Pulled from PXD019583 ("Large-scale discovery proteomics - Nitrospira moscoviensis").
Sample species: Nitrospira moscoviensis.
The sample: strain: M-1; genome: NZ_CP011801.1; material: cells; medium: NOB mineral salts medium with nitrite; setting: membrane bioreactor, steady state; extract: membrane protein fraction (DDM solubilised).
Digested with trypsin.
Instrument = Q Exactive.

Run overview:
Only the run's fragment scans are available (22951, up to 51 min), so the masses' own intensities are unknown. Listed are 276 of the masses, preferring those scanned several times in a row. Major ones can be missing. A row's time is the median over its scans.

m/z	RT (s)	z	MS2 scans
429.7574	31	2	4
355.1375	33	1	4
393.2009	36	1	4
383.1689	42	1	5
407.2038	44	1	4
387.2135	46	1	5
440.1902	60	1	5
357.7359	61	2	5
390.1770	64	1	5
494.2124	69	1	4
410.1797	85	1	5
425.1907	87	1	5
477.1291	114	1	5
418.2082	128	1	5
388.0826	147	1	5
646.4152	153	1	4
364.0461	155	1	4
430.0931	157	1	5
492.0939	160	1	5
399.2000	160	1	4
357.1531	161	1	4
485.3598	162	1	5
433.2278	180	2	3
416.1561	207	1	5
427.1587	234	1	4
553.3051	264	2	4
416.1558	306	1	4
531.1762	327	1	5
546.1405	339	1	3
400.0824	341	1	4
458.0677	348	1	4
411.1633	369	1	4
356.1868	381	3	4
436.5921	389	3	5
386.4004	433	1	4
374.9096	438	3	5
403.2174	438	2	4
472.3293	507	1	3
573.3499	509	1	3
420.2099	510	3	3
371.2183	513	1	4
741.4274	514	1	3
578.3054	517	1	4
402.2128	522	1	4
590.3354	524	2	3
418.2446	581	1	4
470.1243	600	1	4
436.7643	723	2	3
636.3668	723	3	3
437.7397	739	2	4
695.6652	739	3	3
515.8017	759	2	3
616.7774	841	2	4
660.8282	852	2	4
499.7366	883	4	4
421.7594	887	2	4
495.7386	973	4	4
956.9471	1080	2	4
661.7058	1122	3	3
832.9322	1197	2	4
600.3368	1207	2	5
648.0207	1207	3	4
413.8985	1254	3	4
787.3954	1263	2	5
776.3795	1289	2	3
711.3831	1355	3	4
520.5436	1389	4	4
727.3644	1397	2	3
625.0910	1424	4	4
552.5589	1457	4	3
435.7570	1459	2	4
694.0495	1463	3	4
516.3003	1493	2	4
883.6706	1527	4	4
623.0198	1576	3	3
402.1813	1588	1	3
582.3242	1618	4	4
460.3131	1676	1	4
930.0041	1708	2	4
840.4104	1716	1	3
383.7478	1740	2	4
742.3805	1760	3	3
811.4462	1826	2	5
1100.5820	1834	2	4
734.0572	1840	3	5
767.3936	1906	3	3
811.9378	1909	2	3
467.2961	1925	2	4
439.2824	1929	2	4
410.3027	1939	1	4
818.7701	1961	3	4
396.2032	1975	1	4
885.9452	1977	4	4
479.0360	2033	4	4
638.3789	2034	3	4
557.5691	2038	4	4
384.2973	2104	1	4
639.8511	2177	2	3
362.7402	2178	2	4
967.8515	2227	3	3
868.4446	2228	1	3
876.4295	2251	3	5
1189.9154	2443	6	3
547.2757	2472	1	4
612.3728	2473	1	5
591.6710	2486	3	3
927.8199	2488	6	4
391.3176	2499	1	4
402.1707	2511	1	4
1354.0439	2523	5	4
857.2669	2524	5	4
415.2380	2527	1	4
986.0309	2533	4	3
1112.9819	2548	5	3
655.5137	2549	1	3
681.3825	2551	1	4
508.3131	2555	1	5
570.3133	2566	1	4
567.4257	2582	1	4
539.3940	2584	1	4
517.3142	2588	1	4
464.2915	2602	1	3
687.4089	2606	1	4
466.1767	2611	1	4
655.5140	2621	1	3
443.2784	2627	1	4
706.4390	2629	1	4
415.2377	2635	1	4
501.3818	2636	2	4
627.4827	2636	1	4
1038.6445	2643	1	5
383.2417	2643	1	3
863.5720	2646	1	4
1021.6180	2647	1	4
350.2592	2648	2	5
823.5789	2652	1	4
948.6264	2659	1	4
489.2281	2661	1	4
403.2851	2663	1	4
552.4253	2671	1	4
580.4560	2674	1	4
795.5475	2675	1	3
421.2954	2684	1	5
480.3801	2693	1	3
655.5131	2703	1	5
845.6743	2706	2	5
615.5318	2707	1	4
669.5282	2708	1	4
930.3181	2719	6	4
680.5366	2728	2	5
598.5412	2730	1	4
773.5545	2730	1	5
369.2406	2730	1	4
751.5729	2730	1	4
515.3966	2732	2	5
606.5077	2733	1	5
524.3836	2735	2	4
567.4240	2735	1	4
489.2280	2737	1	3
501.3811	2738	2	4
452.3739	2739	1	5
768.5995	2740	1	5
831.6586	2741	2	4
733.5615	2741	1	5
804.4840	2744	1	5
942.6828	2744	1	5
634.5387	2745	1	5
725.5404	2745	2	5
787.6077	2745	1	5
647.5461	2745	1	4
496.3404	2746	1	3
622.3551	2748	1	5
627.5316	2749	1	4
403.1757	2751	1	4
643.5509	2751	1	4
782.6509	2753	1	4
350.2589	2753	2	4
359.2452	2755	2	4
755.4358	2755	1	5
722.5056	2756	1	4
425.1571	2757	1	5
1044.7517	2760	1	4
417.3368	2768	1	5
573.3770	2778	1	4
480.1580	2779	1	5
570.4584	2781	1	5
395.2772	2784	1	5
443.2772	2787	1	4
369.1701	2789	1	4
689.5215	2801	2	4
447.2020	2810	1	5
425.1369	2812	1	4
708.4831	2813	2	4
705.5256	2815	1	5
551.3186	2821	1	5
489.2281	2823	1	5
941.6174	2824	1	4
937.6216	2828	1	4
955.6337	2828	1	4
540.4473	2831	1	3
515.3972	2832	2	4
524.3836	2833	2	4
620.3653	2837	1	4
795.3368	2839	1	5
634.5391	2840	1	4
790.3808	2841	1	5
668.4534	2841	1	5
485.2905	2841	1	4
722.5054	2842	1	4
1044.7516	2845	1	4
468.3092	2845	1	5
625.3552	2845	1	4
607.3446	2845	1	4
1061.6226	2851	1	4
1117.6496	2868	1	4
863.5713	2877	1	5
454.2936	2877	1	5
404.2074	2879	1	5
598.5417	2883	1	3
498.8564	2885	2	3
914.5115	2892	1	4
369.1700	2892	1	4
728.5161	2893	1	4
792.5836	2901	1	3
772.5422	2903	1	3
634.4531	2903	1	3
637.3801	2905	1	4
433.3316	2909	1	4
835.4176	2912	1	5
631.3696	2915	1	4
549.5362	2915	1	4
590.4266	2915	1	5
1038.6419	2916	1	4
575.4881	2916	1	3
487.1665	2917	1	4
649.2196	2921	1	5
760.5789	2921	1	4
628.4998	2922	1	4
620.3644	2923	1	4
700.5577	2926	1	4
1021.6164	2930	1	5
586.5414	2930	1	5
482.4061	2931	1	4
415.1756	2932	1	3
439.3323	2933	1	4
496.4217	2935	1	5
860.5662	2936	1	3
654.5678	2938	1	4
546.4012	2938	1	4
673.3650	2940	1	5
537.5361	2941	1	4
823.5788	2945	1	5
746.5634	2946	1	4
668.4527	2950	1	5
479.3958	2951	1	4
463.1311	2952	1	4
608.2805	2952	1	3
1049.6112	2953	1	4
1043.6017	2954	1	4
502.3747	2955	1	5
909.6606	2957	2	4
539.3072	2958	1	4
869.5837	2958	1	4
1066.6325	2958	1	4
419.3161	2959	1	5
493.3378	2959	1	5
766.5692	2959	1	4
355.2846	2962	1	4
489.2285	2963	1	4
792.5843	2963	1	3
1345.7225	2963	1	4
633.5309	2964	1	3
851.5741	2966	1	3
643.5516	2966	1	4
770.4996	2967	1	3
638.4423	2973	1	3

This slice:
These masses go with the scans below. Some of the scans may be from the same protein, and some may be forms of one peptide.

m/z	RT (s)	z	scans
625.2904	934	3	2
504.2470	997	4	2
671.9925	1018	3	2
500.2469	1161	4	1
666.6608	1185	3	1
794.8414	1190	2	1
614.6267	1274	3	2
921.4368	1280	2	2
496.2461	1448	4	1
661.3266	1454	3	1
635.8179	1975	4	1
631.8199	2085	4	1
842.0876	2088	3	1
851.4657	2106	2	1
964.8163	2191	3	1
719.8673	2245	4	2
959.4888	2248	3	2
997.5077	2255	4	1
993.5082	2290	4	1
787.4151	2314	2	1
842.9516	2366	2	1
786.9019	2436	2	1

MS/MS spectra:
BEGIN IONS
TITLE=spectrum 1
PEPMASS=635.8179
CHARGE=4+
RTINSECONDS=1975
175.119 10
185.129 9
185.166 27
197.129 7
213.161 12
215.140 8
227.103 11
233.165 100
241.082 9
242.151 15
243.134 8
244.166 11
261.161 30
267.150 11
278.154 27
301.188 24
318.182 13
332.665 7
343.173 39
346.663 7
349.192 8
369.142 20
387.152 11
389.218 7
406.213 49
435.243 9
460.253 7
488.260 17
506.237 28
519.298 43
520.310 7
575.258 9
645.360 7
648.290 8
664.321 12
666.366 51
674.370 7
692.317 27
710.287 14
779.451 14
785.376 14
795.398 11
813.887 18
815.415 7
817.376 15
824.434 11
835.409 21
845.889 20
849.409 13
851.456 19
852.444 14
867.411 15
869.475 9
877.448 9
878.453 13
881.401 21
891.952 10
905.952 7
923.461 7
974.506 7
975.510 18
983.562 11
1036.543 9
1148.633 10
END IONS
Leading candidate: RADYWM[+15.9949]PLRPESDGALFLGAMK
Estimated probability: 0.99
Matched peaks:
242.151	int GAL
278.154	y2
318.182	int FLG
343.173	b3
346.663	b5++
349.192	y3
389.218	int GALF
406.213	y4
506.237	b4
519.298	y5
664.321	a5
666.366	y6
692.317	b5
779.451	y7
817.376	b13++
845.889	b14++
851.456	y16++
881.401	b15++

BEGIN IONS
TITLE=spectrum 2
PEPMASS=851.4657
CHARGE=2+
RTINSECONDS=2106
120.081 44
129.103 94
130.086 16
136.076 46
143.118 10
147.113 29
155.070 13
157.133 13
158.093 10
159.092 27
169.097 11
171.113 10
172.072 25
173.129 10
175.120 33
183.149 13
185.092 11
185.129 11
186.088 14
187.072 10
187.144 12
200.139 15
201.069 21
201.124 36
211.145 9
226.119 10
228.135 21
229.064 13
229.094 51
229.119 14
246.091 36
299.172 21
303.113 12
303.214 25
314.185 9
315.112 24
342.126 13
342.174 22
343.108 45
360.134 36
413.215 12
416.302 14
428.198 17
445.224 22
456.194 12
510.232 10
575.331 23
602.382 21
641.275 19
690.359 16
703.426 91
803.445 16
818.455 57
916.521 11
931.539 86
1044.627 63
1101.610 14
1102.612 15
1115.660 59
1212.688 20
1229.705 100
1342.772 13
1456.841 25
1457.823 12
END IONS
Leading candidate: MNGGINALLDTWIRK
Estimated probability: 0.99
Matched peaks:
129.103	y1-H2O
130.086	y1-NH3
143.118	int GI-CO
147.113	y1
157.133	int AL-CO
158.093	int NA-CO
159.092	W immonium
171.113	int GI
172.072	int NG
185.129	int AL
186.088	int NA
200.139	int IN-CO
201.124	int LD-CO
228.135	int IN
229.064	b2-NH3
229.094	int NGG
229.119	int LD
246.091	b2
299.172	int INA
303.113	b3
303.214	y2
342.126	b4-H2O
343.108	b4-NH3
360.134	b4
416.302	y3
456.194	b5-NH3
602.382	y4
641.275	b7-NH3
703.426	y5
818.455	y6
931.539	y7
1044.627	y8
1115.660	y9
1229.705	y10
1456.841	y13

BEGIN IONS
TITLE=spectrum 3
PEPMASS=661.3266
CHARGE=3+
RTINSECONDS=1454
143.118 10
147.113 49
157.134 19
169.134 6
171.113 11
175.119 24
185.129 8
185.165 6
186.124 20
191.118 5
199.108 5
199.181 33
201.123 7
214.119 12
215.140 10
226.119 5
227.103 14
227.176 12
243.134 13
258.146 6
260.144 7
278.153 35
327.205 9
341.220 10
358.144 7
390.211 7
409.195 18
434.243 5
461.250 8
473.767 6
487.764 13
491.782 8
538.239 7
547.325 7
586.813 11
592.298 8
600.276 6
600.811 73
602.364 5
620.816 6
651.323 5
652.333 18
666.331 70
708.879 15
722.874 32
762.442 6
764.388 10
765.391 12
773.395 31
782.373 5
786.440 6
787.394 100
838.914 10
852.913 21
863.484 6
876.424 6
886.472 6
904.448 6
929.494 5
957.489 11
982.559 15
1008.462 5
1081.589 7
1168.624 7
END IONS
Leading candidate: RLREQGYAPEMIEMMK
Estimated probability: 0.90
Matched peaks:
147.113	y1
199.108	int PE-CO
215.140	int IE-CO
227.103	int PE
243.134	int IE
260.144	y2-H2O
278.153	y2
358.144	int PEM
409.195	y3
487.764	b8++
538.239	y4
592.298	b10-NH3++
600.811	b10++
651.323	y5
666.331	b11++
722.874	b12++
787.394	b13++
852.913	b14++
957.489	b8-NH3
1008.462	y8

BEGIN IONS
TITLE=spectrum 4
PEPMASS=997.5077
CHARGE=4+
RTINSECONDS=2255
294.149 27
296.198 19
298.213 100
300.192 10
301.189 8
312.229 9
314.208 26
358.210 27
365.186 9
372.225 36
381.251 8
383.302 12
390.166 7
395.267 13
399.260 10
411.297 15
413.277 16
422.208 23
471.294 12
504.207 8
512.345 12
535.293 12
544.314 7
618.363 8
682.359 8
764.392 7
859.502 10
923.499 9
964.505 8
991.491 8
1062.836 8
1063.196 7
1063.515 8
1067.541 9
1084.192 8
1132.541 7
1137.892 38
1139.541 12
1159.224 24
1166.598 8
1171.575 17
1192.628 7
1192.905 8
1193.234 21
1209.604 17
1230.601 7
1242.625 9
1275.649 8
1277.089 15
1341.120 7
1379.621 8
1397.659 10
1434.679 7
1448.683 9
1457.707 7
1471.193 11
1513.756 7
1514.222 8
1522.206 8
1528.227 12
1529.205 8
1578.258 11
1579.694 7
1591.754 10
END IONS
Leading candidate: VVVITPEYNPTAYRADYWMPLRPESDGALFLGAM[+15.9949]K
Estimated probability: 0.90
Matched peaks:
294.149	y2
296.198	int VIT-H2O
298.213	b3
301.189	y3-CH4SO
312.229	int VVI
314.208	int VIT
358.210	y4-CH4SO
365.186	y3
383.302	a4
390.166	int PEY
411.297	b4
413.277	int VVIT
422.208	y4
471.294	y5-CH4SO
504.207	int PEYN
512.345	b5
535.293	y5
618.363	y6-CH4SO
682.359	y6
859.502	y9-CH4SO
923.499	y9
991.491	y26+++
1159.224	y30+++
1192.905	y31+++
1193.234	y31+++ isotope
1230.601	y32+++

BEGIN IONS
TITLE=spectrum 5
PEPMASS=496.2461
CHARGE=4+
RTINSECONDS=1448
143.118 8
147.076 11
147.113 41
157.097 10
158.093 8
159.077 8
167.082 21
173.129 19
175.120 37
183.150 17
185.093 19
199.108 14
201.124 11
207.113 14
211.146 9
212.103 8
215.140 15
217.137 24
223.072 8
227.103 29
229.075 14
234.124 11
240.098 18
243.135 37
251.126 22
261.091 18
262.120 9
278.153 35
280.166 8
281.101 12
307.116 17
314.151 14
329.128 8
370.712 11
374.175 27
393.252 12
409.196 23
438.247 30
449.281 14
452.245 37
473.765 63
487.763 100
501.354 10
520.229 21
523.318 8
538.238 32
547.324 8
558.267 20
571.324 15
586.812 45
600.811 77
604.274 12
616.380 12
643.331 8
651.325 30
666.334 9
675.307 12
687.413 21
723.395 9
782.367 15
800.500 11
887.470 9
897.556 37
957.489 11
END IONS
The same neutral mass as scan 3, at another charge and at about the same time. Recurring here: that scan's b8++, b10++, b11++, y1, y2, y3, y4 and y5.
Leading candidate: RLREQGYAPEMIEMMK
Estimated probability: 0.99
Matched peaks:
147.113	y1
278.153	y2
370.712	b6++
374.175	int EMI
409.196	y3
452.245	b7++
487.763	b8++
520.229	y4-H2O
538.238	y4
600.811	b10++
651.325	y5
666.334	b11++
723.395	b6-NH3
782.367	y6
957.489	b8-NH3

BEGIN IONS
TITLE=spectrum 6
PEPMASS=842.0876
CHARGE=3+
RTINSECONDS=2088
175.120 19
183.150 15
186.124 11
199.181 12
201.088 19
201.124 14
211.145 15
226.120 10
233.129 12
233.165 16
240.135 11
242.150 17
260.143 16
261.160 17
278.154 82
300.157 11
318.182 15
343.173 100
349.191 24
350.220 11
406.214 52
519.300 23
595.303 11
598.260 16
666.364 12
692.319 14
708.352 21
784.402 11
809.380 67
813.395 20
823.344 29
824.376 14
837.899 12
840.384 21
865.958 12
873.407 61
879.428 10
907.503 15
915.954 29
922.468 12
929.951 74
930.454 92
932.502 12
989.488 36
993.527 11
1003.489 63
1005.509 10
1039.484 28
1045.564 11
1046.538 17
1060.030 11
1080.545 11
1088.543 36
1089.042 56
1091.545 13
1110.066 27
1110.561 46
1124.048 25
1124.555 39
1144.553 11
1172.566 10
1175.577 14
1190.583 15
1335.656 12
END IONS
Compared with scan 1, the neutral mass is about 16.00 Da lighter. Shared peaks include scan 1's b3, b5, y2, y3, y4, y5 and y6. Shifted by that mass, divided by the ion's charge: scan 1's b13++ to 809.380, b14++ to 837.899, b15++ to 873.407.
Leading candidate: RADYWMPLRPESDGALFLGAMK
Estimated probability: 0.99
Matched peaks:
183.150	int PL-CO
211.145	int PL
233.165	int LF-CO
242.150	int GAL
260.143	y2-H2O
261.160	int LF
278.154	y2
318.182	int FLG
343.173	b3
349.191	y3
406.214	y4
519.300	y5
595.303	b9++
666.364	y6
692.319	b5
708.352	b11++
809.380	b13++
823.344	b6
837.899	b14++
873.407	b15++
907.503	y9
929.951	b16++
930.454	b16++ isotope
1003.489	b17++
1005.509	y10-NH3
1060.030	b18++
1088.543	b19++
1089.042	b19++ isotope
1091.545	y19++
1124.048	b20++
1124.555	b20++ isotope
1172.566	b9-NH3
1175.577	y21-H2O++
1335.656	y13

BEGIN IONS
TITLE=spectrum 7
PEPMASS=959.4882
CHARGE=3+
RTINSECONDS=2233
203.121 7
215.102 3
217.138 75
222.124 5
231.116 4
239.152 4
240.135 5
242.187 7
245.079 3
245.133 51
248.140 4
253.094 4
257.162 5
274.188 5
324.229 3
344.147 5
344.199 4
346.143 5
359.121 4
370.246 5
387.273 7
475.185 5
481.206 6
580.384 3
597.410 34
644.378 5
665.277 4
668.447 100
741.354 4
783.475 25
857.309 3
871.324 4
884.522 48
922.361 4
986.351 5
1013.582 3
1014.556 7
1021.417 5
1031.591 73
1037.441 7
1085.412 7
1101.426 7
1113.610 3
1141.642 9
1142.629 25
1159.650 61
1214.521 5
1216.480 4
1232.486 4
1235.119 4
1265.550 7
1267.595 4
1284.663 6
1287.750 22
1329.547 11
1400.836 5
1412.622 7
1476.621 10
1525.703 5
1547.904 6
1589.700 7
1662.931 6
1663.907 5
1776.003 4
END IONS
Leading candidate: IMVDENM[+15.9949]HDIDFLKQFTDAPILVR
Estimated probability: 0.99
Matched peaks:
203.121	int MV-CO
215.102	int VD
217.138	a2
231.116	int MV
242.187	int LK
245.079	int DE
245.133	b2
253.094	int HD
257.162	y2-NH3
274.188	y2
324.229	int PIL
344.147	int VDE
344.199	b3
346.143	int MVD
359.121	int DEN
370.246	y3-NH3
387.273	y3
475.185	int MVDE
481.206	int HDID
580.384	y5-NH3
597.410	y5
644.378	y11++
665.277	b11++
668.447	y6
783.475	y7
884.522	y8
1013.582	y9-H2O
1014.556	y17++
1031.591	y9
1037.441	b9-CH4SO
1101.426	b9
1141.642	y10-H2O
1142.629	y10-NH3
1159.650	y10
1214.521	b10
1265.550	b11-CH4SO
1287.750	y11
1329.547	b11
1400.836	y12
1412.622	b12-CH4SO
1476.621	b12
1525.703	b13-CH4SO
1547.904	y13
1589.700	b13
1662.931	y14
1776.003	y15

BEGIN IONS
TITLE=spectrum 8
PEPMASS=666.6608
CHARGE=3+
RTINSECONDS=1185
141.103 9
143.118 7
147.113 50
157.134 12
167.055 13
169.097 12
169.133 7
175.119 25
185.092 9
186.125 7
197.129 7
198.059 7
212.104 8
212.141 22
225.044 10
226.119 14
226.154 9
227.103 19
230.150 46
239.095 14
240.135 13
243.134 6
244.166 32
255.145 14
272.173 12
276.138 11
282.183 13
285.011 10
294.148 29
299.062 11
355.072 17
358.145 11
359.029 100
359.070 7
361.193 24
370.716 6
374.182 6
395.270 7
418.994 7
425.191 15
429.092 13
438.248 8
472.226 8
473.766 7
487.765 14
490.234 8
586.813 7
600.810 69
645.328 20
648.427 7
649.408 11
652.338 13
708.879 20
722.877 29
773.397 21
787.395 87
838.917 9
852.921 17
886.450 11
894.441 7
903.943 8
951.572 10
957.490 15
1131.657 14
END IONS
Relative to scan 3, this peptide measures about 16.00 Da heavier. Shared peaks include scan 3's b8++, b10++, b12++, b13++, b14++ and y1. Shifted by that mass: that scan's y2 to 294.148, y3 to 425.191.
Leading candidate: RLREQGYAPEMIEMM[+15.9949]K
Estimated probability: 0.90
Matched peaks:
147.113	y1
230.150	y2-CH4SO
276.138	y2-H2O
294.148	y2
358.145	int PEM
361.193	y3-CH4SO
370.716	b6++
425.191	y3
487.765	b8++
490.234	y4-CH4SO
600.810	b10++
645.328	prec-CH4SO+++
722.877	b12++
787.395	b13++
852.921	b14++
886.450	b7-NH3
957.490	b8-NH3

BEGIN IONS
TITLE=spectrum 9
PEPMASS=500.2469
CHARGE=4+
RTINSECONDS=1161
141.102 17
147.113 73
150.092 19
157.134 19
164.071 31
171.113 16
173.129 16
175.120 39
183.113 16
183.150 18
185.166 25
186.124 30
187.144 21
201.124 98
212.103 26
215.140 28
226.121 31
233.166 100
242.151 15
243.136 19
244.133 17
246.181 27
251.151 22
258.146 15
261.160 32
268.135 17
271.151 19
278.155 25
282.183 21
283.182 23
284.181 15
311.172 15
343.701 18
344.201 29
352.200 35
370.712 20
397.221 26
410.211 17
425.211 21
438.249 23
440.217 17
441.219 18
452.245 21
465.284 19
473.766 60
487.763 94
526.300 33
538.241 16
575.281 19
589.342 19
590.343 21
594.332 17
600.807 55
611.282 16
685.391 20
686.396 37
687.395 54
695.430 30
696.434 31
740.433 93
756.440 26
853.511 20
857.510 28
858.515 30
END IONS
Same neutral mass as scan 8, in a different charge state and at about the same time. A modification may sit on another residue here, which would move the fragments between the two sites. Shared peaks include that scan's b6++, b8++, b10++ and y1.
Leading candidate: RLREQGYAPEM[+15.9949]IEMMK
Estimated probability: 0.80
Other candidates: RLREQGYAPEMIEM[+15.9949]MK [0.10]
Matched peaks (first sequence):
147.113	y1
278.155	y2
370.712	b6++
452.245	b7++
487.763	b8++
538.241	y4
600.807	b10++

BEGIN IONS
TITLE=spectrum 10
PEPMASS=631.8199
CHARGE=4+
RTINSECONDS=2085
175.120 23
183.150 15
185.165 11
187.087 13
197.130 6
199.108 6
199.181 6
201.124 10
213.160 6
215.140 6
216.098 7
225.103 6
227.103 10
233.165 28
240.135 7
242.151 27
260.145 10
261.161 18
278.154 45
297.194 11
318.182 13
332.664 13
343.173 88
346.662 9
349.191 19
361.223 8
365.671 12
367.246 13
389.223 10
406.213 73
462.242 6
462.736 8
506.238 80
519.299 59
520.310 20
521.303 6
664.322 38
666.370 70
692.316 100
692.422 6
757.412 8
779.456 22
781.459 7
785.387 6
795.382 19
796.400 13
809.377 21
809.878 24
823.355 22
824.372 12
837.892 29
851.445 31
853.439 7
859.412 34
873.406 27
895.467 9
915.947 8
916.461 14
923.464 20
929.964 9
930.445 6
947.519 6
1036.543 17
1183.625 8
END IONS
The same neutral mass as scan 6, at another charge and at about the same time. Shared peaks include that scan's b14++, b15++, b16++, y2, y3, y4, y5 and y6.
Leading candidate: RADYWMPLRPESDGALFLGAMK
Estimated probability: 0.99
Matched peaks:
199.108	int PE-CO
227.103	int PE
233.165	int LF-CO
242.151	int GAL
260.145	y2-H2O
261.161	int LF
278.154	y2
318.182	int FLG
343.173	b3
346.662	b5++
349.191	y3
367.246	int PLR
406.213	y4
506.238	b4
519.299	y5
664.322	a5
666.370	y6
692.316	b5
779.456	y7
809.377	b13++
809.878	b13++ isotope
823.355	b6
837.892	b14++
851.445	y16++
873.406	b15++
929.964	b16++

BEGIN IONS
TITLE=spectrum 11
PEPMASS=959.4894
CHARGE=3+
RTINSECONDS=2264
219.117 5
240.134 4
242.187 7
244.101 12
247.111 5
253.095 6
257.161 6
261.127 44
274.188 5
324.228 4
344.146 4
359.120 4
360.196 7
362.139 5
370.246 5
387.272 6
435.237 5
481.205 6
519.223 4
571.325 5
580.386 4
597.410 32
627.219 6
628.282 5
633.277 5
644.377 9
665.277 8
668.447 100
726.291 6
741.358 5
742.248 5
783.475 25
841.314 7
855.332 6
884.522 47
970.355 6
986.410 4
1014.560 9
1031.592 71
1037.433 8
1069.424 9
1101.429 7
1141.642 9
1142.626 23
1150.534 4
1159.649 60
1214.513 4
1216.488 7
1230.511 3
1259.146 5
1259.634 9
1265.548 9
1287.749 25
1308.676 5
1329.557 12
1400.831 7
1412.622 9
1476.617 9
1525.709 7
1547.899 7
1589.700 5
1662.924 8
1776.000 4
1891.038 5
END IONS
The same precursor as scan 7. A modification may sit on another residue here, which would move the fragments between the two sites. Recurring here: that scan's y10, y11, y11++, y12, y13, y14, y15 and y17++.
Leading candidate: IM[+15.9949]VDENMHDIDFLKQFTDAPILVR
Estimated probability: 0.99
Matched peaks:
219.117	int M[+15.9949]V-CO
242.187	int LK
247.111	int M[+15.9949]V
253.095	int HD
257.161	y2-NH3
261.127	b2
274.188	y2
324.228	int PIL
344.146	int VDE
359.120	int DEN
360.196	b3
362.139	int M[+15.9949]VD
370.246	y3-NH3
387.272	y3
481.205	int HDID
571.325	y10-H2O++
580.386	y5-NH3
597.410	y5
644.377	y11++
665.277	b11++
668.447	y6
783.475	y7
884.522	y8
986.410	b8
1014.560	y17++
1031.592	y9
1037.433	b9-CH4SO
1101.429	b9
1141.642	y10-H2O
1142.626	y10-NH3
1159.649	y10
1214.513	b10
1265.548	b11-CH4SO
1287.749	y11
1329.557	b11
1400.831	y12
1412.622	b12-CH4SO
1476.617	b12
1525.709	b13-CH4SO
1547.899	y13
1589.700	b13
1662.924	y14
1776.000	y15
1891.038	y16

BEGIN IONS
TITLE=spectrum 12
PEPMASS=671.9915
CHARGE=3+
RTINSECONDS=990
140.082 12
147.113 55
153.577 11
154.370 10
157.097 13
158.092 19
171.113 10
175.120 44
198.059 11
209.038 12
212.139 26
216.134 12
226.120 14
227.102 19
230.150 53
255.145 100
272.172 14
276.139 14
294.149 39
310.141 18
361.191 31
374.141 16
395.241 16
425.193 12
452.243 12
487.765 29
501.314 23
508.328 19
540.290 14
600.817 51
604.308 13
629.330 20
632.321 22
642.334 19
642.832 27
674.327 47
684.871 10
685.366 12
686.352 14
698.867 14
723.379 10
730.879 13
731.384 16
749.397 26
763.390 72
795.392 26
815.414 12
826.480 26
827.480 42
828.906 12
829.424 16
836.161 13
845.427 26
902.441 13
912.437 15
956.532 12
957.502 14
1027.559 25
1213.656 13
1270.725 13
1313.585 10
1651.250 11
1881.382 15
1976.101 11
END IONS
Against scan 8, this peptide measures about 15.99 Da heavier. Recurring here: that scan's b8++, b10++, y1, y2 and y3. Moved by the same mass, divided by the ion's charge: that scan's b12++ to 730.879, b13++ to 795.392.
Leading candidate: RLREQGYAPEM[+15.9949]IEMM[+15.9949]K
Estimated probability: 0.98
Matched peaks:
147.113	y1
230.150	y2-CH4SO
276.139	y2-H2O
294.149	y2
361.191	y3-CH4SO
374.141	int PEM[+15.9949]
425.193	y3
452.243	b7++
487.765	b8++
600.817	b10++
674.327	b11++
723.379	b6-NH3
730.879	b12++
731.384	b12++ isotope
795.392	b13++
957.502	b8-NH3

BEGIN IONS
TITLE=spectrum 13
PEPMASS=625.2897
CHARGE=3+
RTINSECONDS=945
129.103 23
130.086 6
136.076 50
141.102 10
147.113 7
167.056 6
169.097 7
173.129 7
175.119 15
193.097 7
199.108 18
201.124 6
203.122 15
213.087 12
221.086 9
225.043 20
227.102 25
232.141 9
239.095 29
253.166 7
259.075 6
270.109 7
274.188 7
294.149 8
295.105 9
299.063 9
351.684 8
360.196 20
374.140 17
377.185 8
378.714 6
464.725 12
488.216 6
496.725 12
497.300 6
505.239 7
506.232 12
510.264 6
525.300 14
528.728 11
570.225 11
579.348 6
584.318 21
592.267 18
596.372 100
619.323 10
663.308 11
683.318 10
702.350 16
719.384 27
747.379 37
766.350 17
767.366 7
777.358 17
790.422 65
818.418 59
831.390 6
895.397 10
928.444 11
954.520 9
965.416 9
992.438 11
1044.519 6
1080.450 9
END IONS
Leading candidate: LREQGYAPEM[+15.9949]IEM[+31.9898]MK
Estimated probability: 0.50
Other candidates: LREQGYAPEM[+15.9949]IEMM[+31.9898]K [0.40]
Matched peaks (first sequence):
129.103	y1-H2O
130.086	y1-NH3
136.076	Y immonium
147.113	y1
253.166	b2-NH3
374.140	int PEM[+15.9949]
496.725	y8-CH4SO++
510.264	b4-NH3
528.728	y8++
570.225	y4
584.318	b5
683.318	y5
719.384	a6
747.379	b6
766.350	y6-CH4SO
790.422	a7
818.418	b7
895.397	y7-CH4SO
1044.519	b9

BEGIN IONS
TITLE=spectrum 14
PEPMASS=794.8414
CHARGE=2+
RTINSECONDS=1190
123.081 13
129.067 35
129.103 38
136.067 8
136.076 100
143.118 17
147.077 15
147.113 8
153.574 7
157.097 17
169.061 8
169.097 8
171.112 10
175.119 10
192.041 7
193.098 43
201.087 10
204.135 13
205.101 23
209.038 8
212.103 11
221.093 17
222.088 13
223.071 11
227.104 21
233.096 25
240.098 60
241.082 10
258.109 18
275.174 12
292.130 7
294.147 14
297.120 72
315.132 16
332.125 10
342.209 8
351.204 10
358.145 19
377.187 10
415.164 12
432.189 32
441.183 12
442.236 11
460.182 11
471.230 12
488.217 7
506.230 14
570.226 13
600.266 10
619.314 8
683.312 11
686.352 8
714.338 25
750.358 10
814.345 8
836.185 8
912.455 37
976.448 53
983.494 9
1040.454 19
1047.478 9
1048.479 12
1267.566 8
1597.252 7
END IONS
Leading candidate: EQGYAPEMIEM[+15.9949]M[+15.9949]K
Estimated probability: 0.99
Matched peaks:
129.103	y1-H2O
136.076	Y immonium
147.113	y1
240.098	b2-H2O
241.082	b2-NH3
258.109	b2
292.130	int GYA
294.147	y2
297.120	b3-H2O
315.132	b3
358.145	int PEM
377.187	y3-CH4SO
441.183	y3
460.182	b4-H2O
471.230	int PEMI
506.230	y4-CH4SO
570.226	y4
600.266	int PEMIE
619.314	y5-CH4SO
683.312	y5
814.345	y6
976.448	y8-CH4SO
1040.454	y8
1267.566	y11-CH4SO

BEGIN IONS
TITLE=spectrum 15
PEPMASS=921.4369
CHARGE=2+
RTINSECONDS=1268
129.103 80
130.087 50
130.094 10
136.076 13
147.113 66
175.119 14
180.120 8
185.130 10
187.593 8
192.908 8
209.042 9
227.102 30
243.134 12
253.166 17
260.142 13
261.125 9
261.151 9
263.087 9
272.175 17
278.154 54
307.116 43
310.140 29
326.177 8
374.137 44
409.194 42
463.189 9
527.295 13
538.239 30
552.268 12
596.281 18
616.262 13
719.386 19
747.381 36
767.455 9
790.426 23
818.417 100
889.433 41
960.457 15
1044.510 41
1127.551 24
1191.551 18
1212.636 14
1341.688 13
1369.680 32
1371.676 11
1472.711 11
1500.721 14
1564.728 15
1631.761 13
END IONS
Against scan 5, the neutral mass is about 140.10 Da lighter. The peaks in common include that scan's y1, y2, y3 and y4. Moved by the same mass, divided by the ion's charge: that scan's b11++ to 596.281 (b10++ here).
Leading candidate: LREQGYAPEM[+15.9949]IEMMK
Estimated probability: 0.99
Matched peaks:
129.103	y1-H2O
130.087	y1-NH3
136.076	Y immonium
147.113	y1
227.102	int PE
243.134	int IE
253.166	b2-NH3
260.142	y2-H2O
261.125	y2-NH3
263.087	int MM
278.154	y2
374.137	int PEM[+15.9949]
409.194	y3
527.295	b4
538.239	y4
596.281	b10++
616.262	int PEM[+15.9949]IE
719.386	a6
747.381	b6
790.426	a7
818.417	b7
889.433	prec-CH4SO++
960.457	y8-CH4SO
1044.510	b9
1127.551	b10-CH4SO
1191.551	b10
1369.680	b12-CH4SO
1500.721	b13-CH4SO
1564.728	b13
1631.761	b14-CH4SO

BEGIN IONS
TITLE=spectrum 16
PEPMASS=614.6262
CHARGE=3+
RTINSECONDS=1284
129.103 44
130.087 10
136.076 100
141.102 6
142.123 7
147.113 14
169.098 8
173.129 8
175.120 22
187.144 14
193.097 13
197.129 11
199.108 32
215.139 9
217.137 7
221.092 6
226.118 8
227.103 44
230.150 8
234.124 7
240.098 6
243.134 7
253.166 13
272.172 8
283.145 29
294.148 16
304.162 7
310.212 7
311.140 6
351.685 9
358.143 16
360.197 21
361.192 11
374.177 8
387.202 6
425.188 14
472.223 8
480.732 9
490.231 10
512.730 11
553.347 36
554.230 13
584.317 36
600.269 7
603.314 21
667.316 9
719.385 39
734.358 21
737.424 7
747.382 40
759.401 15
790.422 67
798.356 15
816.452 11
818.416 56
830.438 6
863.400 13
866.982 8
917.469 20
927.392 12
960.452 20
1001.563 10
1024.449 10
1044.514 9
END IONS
The same neutral mass as scan 15, at another charge and at about the same time. A modification may sit on another residue here, which would move the fragments between the two sites. Recurring here: scan 15's b6, b7, b9 and y1.
Leading candidate: LREQGYAPEMIEMM[+15.9949]K
Estimated probability: 0.95
Matched peaks:
129.103	y1-H2O
130.087	y1-NH3
136.076	Y immonium
147.113	y1
230.150	y2-CH4SO
253.166	b2-NH3
294.148	y2
358.143	int PEM
361.192	y3-CH4SO
374.177	int EMI
425.188	y3
480.732	y8-CH4SO++
490.231	y4-CH4SO
512.730	y8++
554.230	y4
584.317	b5
600.269	int PEMIE
603.314	y5-CH4SO
667.316	y5
719.385	a6
734.358	y6-CH4SO
747.382	b6
790.422	a7
798.356	y6
818.416	b7
863.400	y7-CH4SO
927.392	y7
960.452	y8-CH4SO
1024.449	y8
1044.514	b9

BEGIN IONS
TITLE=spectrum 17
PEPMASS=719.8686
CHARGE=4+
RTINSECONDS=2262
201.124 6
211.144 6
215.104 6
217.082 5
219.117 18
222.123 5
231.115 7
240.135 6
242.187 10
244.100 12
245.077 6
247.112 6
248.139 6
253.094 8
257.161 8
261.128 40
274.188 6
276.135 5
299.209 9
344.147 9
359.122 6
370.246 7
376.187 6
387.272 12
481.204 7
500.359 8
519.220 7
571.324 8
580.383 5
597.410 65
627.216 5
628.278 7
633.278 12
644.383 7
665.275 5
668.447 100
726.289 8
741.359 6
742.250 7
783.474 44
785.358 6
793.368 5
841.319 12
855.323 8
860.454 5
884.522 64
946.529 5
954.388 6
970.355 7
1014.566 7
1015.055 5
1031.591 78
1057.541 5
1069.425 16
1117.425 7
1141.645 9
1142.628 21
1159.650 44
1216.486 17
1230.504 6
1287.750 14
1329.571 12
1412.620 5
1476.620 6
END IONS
Same neutral mass as scan 11, in a different charge state and at about the same time. The peaks in common include scan 11's y5, y6, y7, y8, y9, y10, y11 and y11++.
Leading candidate: IM[+15.9949]VDENMHDIDFLKQFTDAPILVR
Estimated probability: 0.99
Matched peaks:
211.144	int PI
215.104	int VD
217.082	int TD
219.117	int M[+15.9949]V-CO
242.187	int LK
245.077	int DE
247.112	int M[+15.9949]V
248.139	int QF-CO
253.094	int HD
257.161	y2-NH3
261.128	b2
274.188	y2
276.135	int QF
299.209	y5++
344.147	int VDE
359.122	int DEN
370.246	y3-NH3
376.187	int IDF
387.272	y3
481.204	int HDID
500.359	y4
571.324	y10-H2O++
580.383	y5-NH3
597.410	y5
644.383	y11++
665.275	b11++
668.447	y6
783.474	y7
785.358	b7-CH4SO
884.522	y8
1031.591	y9
1141.645	y10-H2O
1142.628	y10-NH3
1159.650	y10
1287.750	y11
1412.620	b12-CH4SO
1476.620	b12

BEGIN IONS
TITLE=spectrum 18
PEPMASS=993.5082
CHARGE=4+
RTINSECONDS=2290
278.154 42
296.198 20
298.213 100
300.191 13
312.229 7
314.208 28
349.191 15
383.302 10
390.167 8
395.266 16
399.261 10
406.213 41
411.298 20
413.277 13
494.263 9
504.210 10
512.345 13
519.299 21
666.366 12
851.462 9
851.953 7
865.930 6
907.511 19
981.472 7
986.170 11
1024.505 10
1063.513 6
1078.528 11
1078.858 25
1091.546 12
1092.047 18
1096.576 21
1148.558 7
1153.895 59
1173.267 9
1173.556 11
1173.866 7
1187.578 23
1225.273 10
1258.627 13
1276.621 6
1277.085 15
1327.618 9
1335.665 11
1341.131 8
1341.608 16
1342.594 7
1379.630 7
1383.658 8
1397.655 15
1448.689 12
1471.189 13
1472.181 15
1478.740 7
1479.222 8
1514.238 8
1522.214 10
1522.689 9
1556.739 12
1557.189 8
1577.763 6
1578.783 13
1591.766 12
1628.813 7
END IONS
Compared with scan 4, this peptide measures about 16.00 Da lighter. The peaks in common include scan 4's b3, b4 and b5. Shifted by that mass: that scan's y2 to 278.154, y3 to 349.191, y4 to 406.213, y5 to 519.299, y6 to 666.366.
Leading candidate: VVVITPEYNPTAYRADYWMPLRPESDGALFLGAMK
Estimated probability: 0.90
Matched peaks:
278.154	y2
296.198	int VIT-H2O
298.213	b3
312.229	int VVI
314.208	int VIT
349.191	y3
383.302	a4
390.167	int PEY
406.213	y4
411.298	b4
413.277	int VVIT
504.210	int PEYN
512.345	b5
519.299	y5
666.366	y6
851.462	y16++
907.511	y9
986.170	y26+++
1078.528	y28+++
1078.858	y28+++ isotope
1091.546	y19++
1092.047	y19++ isotope
1153.895	y30+++
1187.578	y31+++
1225.273	y32+++
1335.665	y13
1478.740	y26++

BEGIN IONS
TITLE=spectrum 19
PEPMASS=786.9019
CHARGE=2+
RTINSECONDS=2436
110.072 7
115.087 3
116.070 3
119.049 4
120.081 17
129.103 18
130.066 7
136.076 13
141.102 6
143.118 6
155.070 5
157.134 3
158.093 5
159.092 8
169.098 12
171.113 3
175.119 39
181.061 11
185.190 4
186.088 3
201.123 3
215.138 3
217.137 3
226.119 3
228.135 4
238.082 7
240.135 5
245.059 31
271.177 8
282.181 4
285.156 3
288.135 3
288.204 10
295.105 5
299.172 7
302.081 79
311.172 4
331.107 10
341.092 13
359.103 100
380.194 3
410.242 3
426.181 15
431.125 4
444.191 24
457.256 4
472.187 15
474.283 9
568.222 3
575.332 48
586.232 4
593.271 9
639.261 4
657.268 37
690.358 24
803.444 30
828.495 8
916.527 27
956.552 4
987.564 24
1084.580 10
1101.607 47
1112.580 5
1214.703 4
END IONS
Leading candidate: M[+15.9949]N[-17.0265]GGINALLDTWIR
Estimated probability: 0.75
Matched peaks:
143.118	int GI-CO
158.093	y1-NH3
159.092	W immonium
171.113	int GI
175.119	y1
181.061	b2-CH4SO
186.088	int NA
228.135	int IN
238.082	b3-CH4SO
245.059	b2
271.177	y2-NH3
285.156	int GIN
288.135	int TW
288.204	y2
295.105	b4-CH4SO
299.172	int INA
302.081	b3
331.107	a4
341.092	b4-H2O
359.103	b4
444.191	a5
457.256	y3-NH3
472.187	b5
474.283	y3
568.222	b6-H2O
575.332	y4
586.232	b6
593.271	b7-CH4SO
639.261	b7-H2O
657.268	b7
690.358	y5
803.444	y6
916.527	y7
987.564	y8
1084.580	y9-NH3
1101.607	y9

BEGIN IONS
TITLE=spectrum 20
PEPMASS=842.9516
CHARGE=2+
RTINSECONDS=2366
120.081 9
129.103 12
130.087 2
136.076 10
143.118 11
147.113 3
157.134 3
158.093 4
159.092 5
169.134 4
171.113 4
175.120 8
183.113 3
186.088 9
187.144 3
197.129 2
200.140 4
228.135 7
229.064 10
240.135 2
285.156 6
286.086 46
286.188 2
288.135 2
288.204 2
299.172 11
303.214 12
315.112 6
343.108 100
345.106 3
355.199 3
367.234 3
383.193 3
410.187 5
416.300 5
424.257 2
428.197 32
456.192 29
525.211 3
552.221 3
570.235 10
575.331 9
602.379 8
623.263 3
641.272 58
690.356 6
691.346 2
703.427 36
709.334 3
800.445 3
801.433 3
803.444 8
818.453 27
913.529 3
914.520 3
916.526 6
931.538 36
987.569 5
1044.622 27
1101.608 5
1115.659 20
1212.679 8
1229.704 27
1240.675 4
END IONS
Against scan 2, the neutral mass is about 17.03 Da lighter. Shared peaks include scan 2's y3, y4, y5, y6, y7, y8, y9 and y10. Shifted by that mass: scan 2's b2 to 229.064, b3 to 286.086, b4 to 343.108.
Leading candidate: MN[-17.0265]GGINALLDTWIRK
Estimated probability: 0.65
Matched peaks:
129.103	y1-H2O
130.087	y1-NH3
143.118	int GI-CO
147.113	y1
158.093	int NA-CO
159.092	W immonium
171.113	int GI
186.088	int NA
200.140	int IN-CO
228.135	int IN
229.064	b2
285.156	int GIN
286.086	b3
286.188	y2-NH3
288.135	int TW
299.172	int INA
303.214	y2
315.112	a4
343.108	b4
416.300	y3
428.197	a5
456.192	b5
552.221	b6-H2O
570.235	b6
602.379	y4
623.263	b7-H2O
641.272	b7
703.427	y5
800.445	y6-H2O
801.433	y6-NH3
818.453	y6
913.529	y7-H2O
931.538	y7
1044.622	y8
1115.659	y9
1212.679	y10-NH3
1229.704	y10

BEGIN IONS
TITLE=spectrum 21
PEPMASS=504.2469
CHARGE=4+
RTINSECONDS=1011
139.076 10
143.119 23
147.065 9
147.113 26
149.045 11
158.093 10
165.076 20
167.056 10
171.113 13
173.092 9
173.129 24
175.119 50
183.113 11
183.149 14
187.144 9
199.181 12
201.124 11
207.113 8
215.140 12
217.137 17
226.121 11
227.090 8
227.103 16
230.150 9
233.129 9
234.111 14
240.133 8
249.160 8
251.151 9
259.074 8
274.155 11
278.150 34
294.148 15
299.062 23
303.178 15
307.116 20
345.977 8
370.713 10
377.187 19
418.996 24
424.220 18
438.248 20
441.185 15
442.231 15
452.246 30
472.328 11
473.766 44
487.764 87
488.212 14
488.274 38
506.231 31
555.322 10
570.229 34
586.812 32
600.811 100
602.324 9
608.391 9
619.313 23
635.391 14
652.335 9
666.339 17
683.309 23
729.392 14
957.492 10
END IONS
The same neutral mass as scan 12, at another charge and at about the same time. A modification may sit on another residue here, which would move the fragments between the two sites. Shared peaks include that scan's b7++, b8++, b10++, y1 and y2.
Leading candidate: RLREQGYAPEMIEM[+15.9949]M[+15.9949]K
Estimated probability: 0.99
Matched peaks:
147.113	y1
230.150	y2-CH4SO
294.148	y2
370.713	b6++
377.187	y3-CH4SO
441.185	y3
452.246	b7++
487.764	b8++
506.231	y4-CH4SO
570.229	y4
600.811	b10++
619.313	y5-CH4SO
683.309	y5
957.492	b8-NH3

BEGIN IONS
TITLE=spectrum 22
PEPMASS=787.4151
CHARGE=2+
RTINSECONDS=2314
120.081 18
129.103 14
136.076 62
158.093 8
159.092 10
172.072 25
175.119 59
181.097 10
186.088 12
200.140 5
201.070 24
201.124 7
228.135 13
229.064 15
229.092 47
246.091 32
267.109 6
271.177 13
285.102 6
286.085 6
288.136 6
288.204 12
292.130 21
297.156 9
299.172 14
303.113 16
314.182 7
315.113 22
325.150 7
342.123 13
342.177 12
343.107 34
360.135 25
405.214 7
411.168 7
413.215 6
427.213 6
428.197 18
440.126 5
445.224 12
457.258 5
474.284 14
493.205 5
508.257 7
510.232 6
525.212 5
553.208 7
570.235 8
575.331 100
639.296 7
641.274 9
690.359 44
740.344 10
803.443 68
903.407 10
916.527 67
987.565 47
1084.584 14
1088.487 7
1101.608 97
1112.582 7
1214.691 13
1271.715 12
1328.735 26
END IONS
Compared with scan 2, this peptide measures about 128.10 Da lighter. Recurring here: that scan's b2, b3 and b4. Moved by the same mass: that scan's y2 to 175.119 (y1 here), y3 to 288.204 (y2 here), y4 to 474.284 (y3 here), y5 to 575.331 (y4 here), y6 to 690.359 (y5 here).
Leading candidate: MNGGINALLDTWIR
Estimated probability: 0.99
Matched peaks:
158.093	y1-NH3
159.092	W immonium
172.072	int NG
175.119	y1
186.088	int NA
200.140	int IN-CO
228.135	int IN
229.064	b2-NH3
229.092	int NGG
246.091	b2
271.177	y2-NH3
285.102	b3-H2O
286.085	b3-NH3
288.136	int TW
288.204	y2
299.172	int INA
303.113	b3
342.123	b4-H2O
342.177	int NGGI
343.107	b4-NH3
360.135	b4
457.258	y3-NH3
474.284	y3
570.235	b6-NH3
575.331	y4
641.274	b7-NH3
690.359	y5
803.443	y6
916.527	y7
987.565	y8
1084.584	y9-NH3
1101.608	y9
1214.691	y10
1271.715	y11
1328.735	y12

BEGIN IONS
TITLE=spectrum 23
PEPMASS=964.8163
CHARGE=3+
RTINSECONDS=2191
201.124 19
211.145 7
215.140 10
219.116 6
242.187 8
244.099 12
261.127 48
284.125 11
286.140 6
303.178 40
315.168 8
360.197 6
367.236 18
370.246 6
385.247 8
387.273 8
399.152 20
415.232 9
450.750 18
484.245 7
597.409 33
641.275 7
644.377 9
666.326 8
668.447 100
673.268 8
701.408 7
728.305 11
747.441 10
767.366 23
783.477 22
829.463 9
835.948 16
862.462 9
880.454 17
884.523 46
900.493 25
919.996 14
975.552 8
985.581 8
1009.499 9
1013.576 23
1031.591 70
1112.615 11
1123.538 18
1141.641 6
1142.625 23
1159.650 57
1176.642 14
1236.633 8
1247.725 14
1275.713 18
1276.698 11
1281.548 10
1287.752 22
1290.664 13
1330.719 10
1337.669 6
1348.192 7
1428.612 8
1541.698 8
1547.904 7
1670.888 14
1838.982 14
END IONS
Relative to scan 11, the neutral mass is about 15.98 Da heavier. Shared peaks include scan 11's y6, y7, y8, y9, y10, y11, y11++ and y13.
Leading candidate: IM[+15.9949]VDENM[+15.9949]HDIDFLKQFTDAPILVR
Estimated probability: 0.90
Matched peaks:
211.145	int PI
242.187	int LK
261.127	b2
284.125	int DAP
360.197	b3
370.246	y3-NH3
387.273	y3
597.409	y5
644.377	y11++
668.447	y6
783.477	y7
884.523	y8
1013.576	y9-H2O
1031.591	y9
1141.641	y10-H2O
1142.625	y10-NH3
1159.650	y10
1281.548	b11-CH4SO
1287.752	y11
1428.612	b12-CH4SO
1541.698	b13-CH4SO
1547.904	y13

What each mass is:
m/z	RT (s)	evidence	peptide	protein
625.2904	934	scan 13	LREQGYAPEM[+15.9949]IEM[+31.9898]MK (site uncertain)	Putative Nitrite oxidoreductase, alpha subunit (A0A0K2GJY5)
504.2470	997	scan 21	RLREQGYAPEMIEM[+15.9949]M[+15.9949]K	Putative Nitrite oxidoreductase, alpha subunit (A0A0K2GJY5)
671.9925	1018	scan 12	RLREQGYAPEM[+15.9949]IEMM[+15.9949]K	Putative Nitrite oxidoreductase, alpha subunit (A0A0K2GJY5)
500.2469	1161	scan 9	RLREQGYAPEM[+15.9949]IEMMK (site uncertain)	Putative Nitrite oxidoreductase, alpha subunit (A0A0K2GJY5)
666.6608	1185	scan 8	RLREQGYAPEMIEMM[+15.9949]K	Putative Nitrite oxidoreductase, alpha subunit (A0A0K2GJY5)
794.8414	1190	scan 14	EQGYAPEMIEM[+15.9949]M[+15.9949]K	Putative Nitrite oxidoreductase, alpha subunit (A0A0K2GJY5)
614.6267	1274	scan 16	LREQGYAPEMIEMM[+15.9949]K	Putative Nitrite oxidoreductase, alpha subunit (A0A0K2GJY5)
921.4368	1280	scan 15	LREQGYAPEM[+15.9949]IEMMK	Putative Nitrite oxidoreductase, alpha subunit (A0A0K2GJY5)
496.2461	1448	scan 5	RLREQGYAPEMIEMMK	Putative Nitrite oxidoreductase, alpha subunit (A0A0K2GJY5)
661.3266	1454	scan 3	RLREQGYAPEMIEMMK	Putative Nitrite oxidoreductase, alpha subunit (A0A0K2GJY5)
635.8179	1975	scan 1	RADYWM[+15.9949]PLRPESDGALFLGAMK	Putative Nitrite oxidoreductase, alpha subunit (A0A0K2GJY5)
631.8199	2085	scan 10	RADYWMPLRPESDGALFLGAMK	Putative Nitrite oxidoreductase, alpha subunit (A0A0K2GJY5)
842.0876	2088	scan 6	RADYWMPLRPESDGALFLGAMK	Putative Nitrite oxidoreductase, alpha subunit (A0A0K2GJY5)
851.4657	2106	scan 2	MNGGINALLDTWIRK	Putative Nitrite oxidoreductase, alpha subunit (A0A0K2GJY5)
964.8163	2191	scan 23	IM[+15.9949]VDENM[+15.9949]HDIDFLKQFTDAPILVR	Putative Nitrite oxidoreductase, alpha subunit (A0A0K2GJY5)
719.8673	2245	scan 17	IM[+15.9949]VDENMHDIDFLKQFTDAPILVR	Putative Nitrite oxidoreductase, alpha subunit (A0A0K2GJY5)
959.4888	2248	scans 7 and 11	IM[+15.9949]VDENMHDIDFLKQFTDAPILVR	Putative Nitrite oxidoreductase, alpha subunit (A0A0K2GJY5)
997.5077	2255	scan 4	VVVITPEYNPTAYRADYWMPLRPESDGALFLGAM[+15.9949]K	Putative Nitrite oxidoreductase, alpha subunit (A0A0K2GJY5)
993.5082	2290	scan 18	VVVITPEYNPTAYRADYWMPLRPESDGALFLGAMK	Putative Nitrite oxidoreductase, alpha subunit (A0A0K2GJY5)
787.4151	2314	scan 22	MNGGINALLDTWIR	Putative Nitrite oxidoreductase, alpha subunit (A0A0K2GJY5)
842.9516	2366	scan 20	MN[-17.0265]GGINALLDTWIRK (uncertain)	Putative Nitrite oxidoreductase, alpha subunit (A0A0K2GJY5), if the peptide is right
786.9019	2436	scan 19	M[+15.9949]N[-17.0265]GGINALLDTWIR (uncertain)	Putative Nitrite oxidoreductase, alpha subunit (A0A0K2GJY5), if the peptide is right

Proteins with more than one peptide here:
- Scans 1, 2, 3, 4, 5, 6, 7, 8, 9, 10, 11, 12, 13, 14, 15, 16, 17, 18, 21, 22 and 23: 8 peptides of Putative Nitrite oxidoreductase, alpha subunit (NITMOv2_4538, A0A0K2GJY5). These scans cover residues 200-215, 242-256 and 331-389 of its 1145 residues. Scans 19 and 20 may belong here too.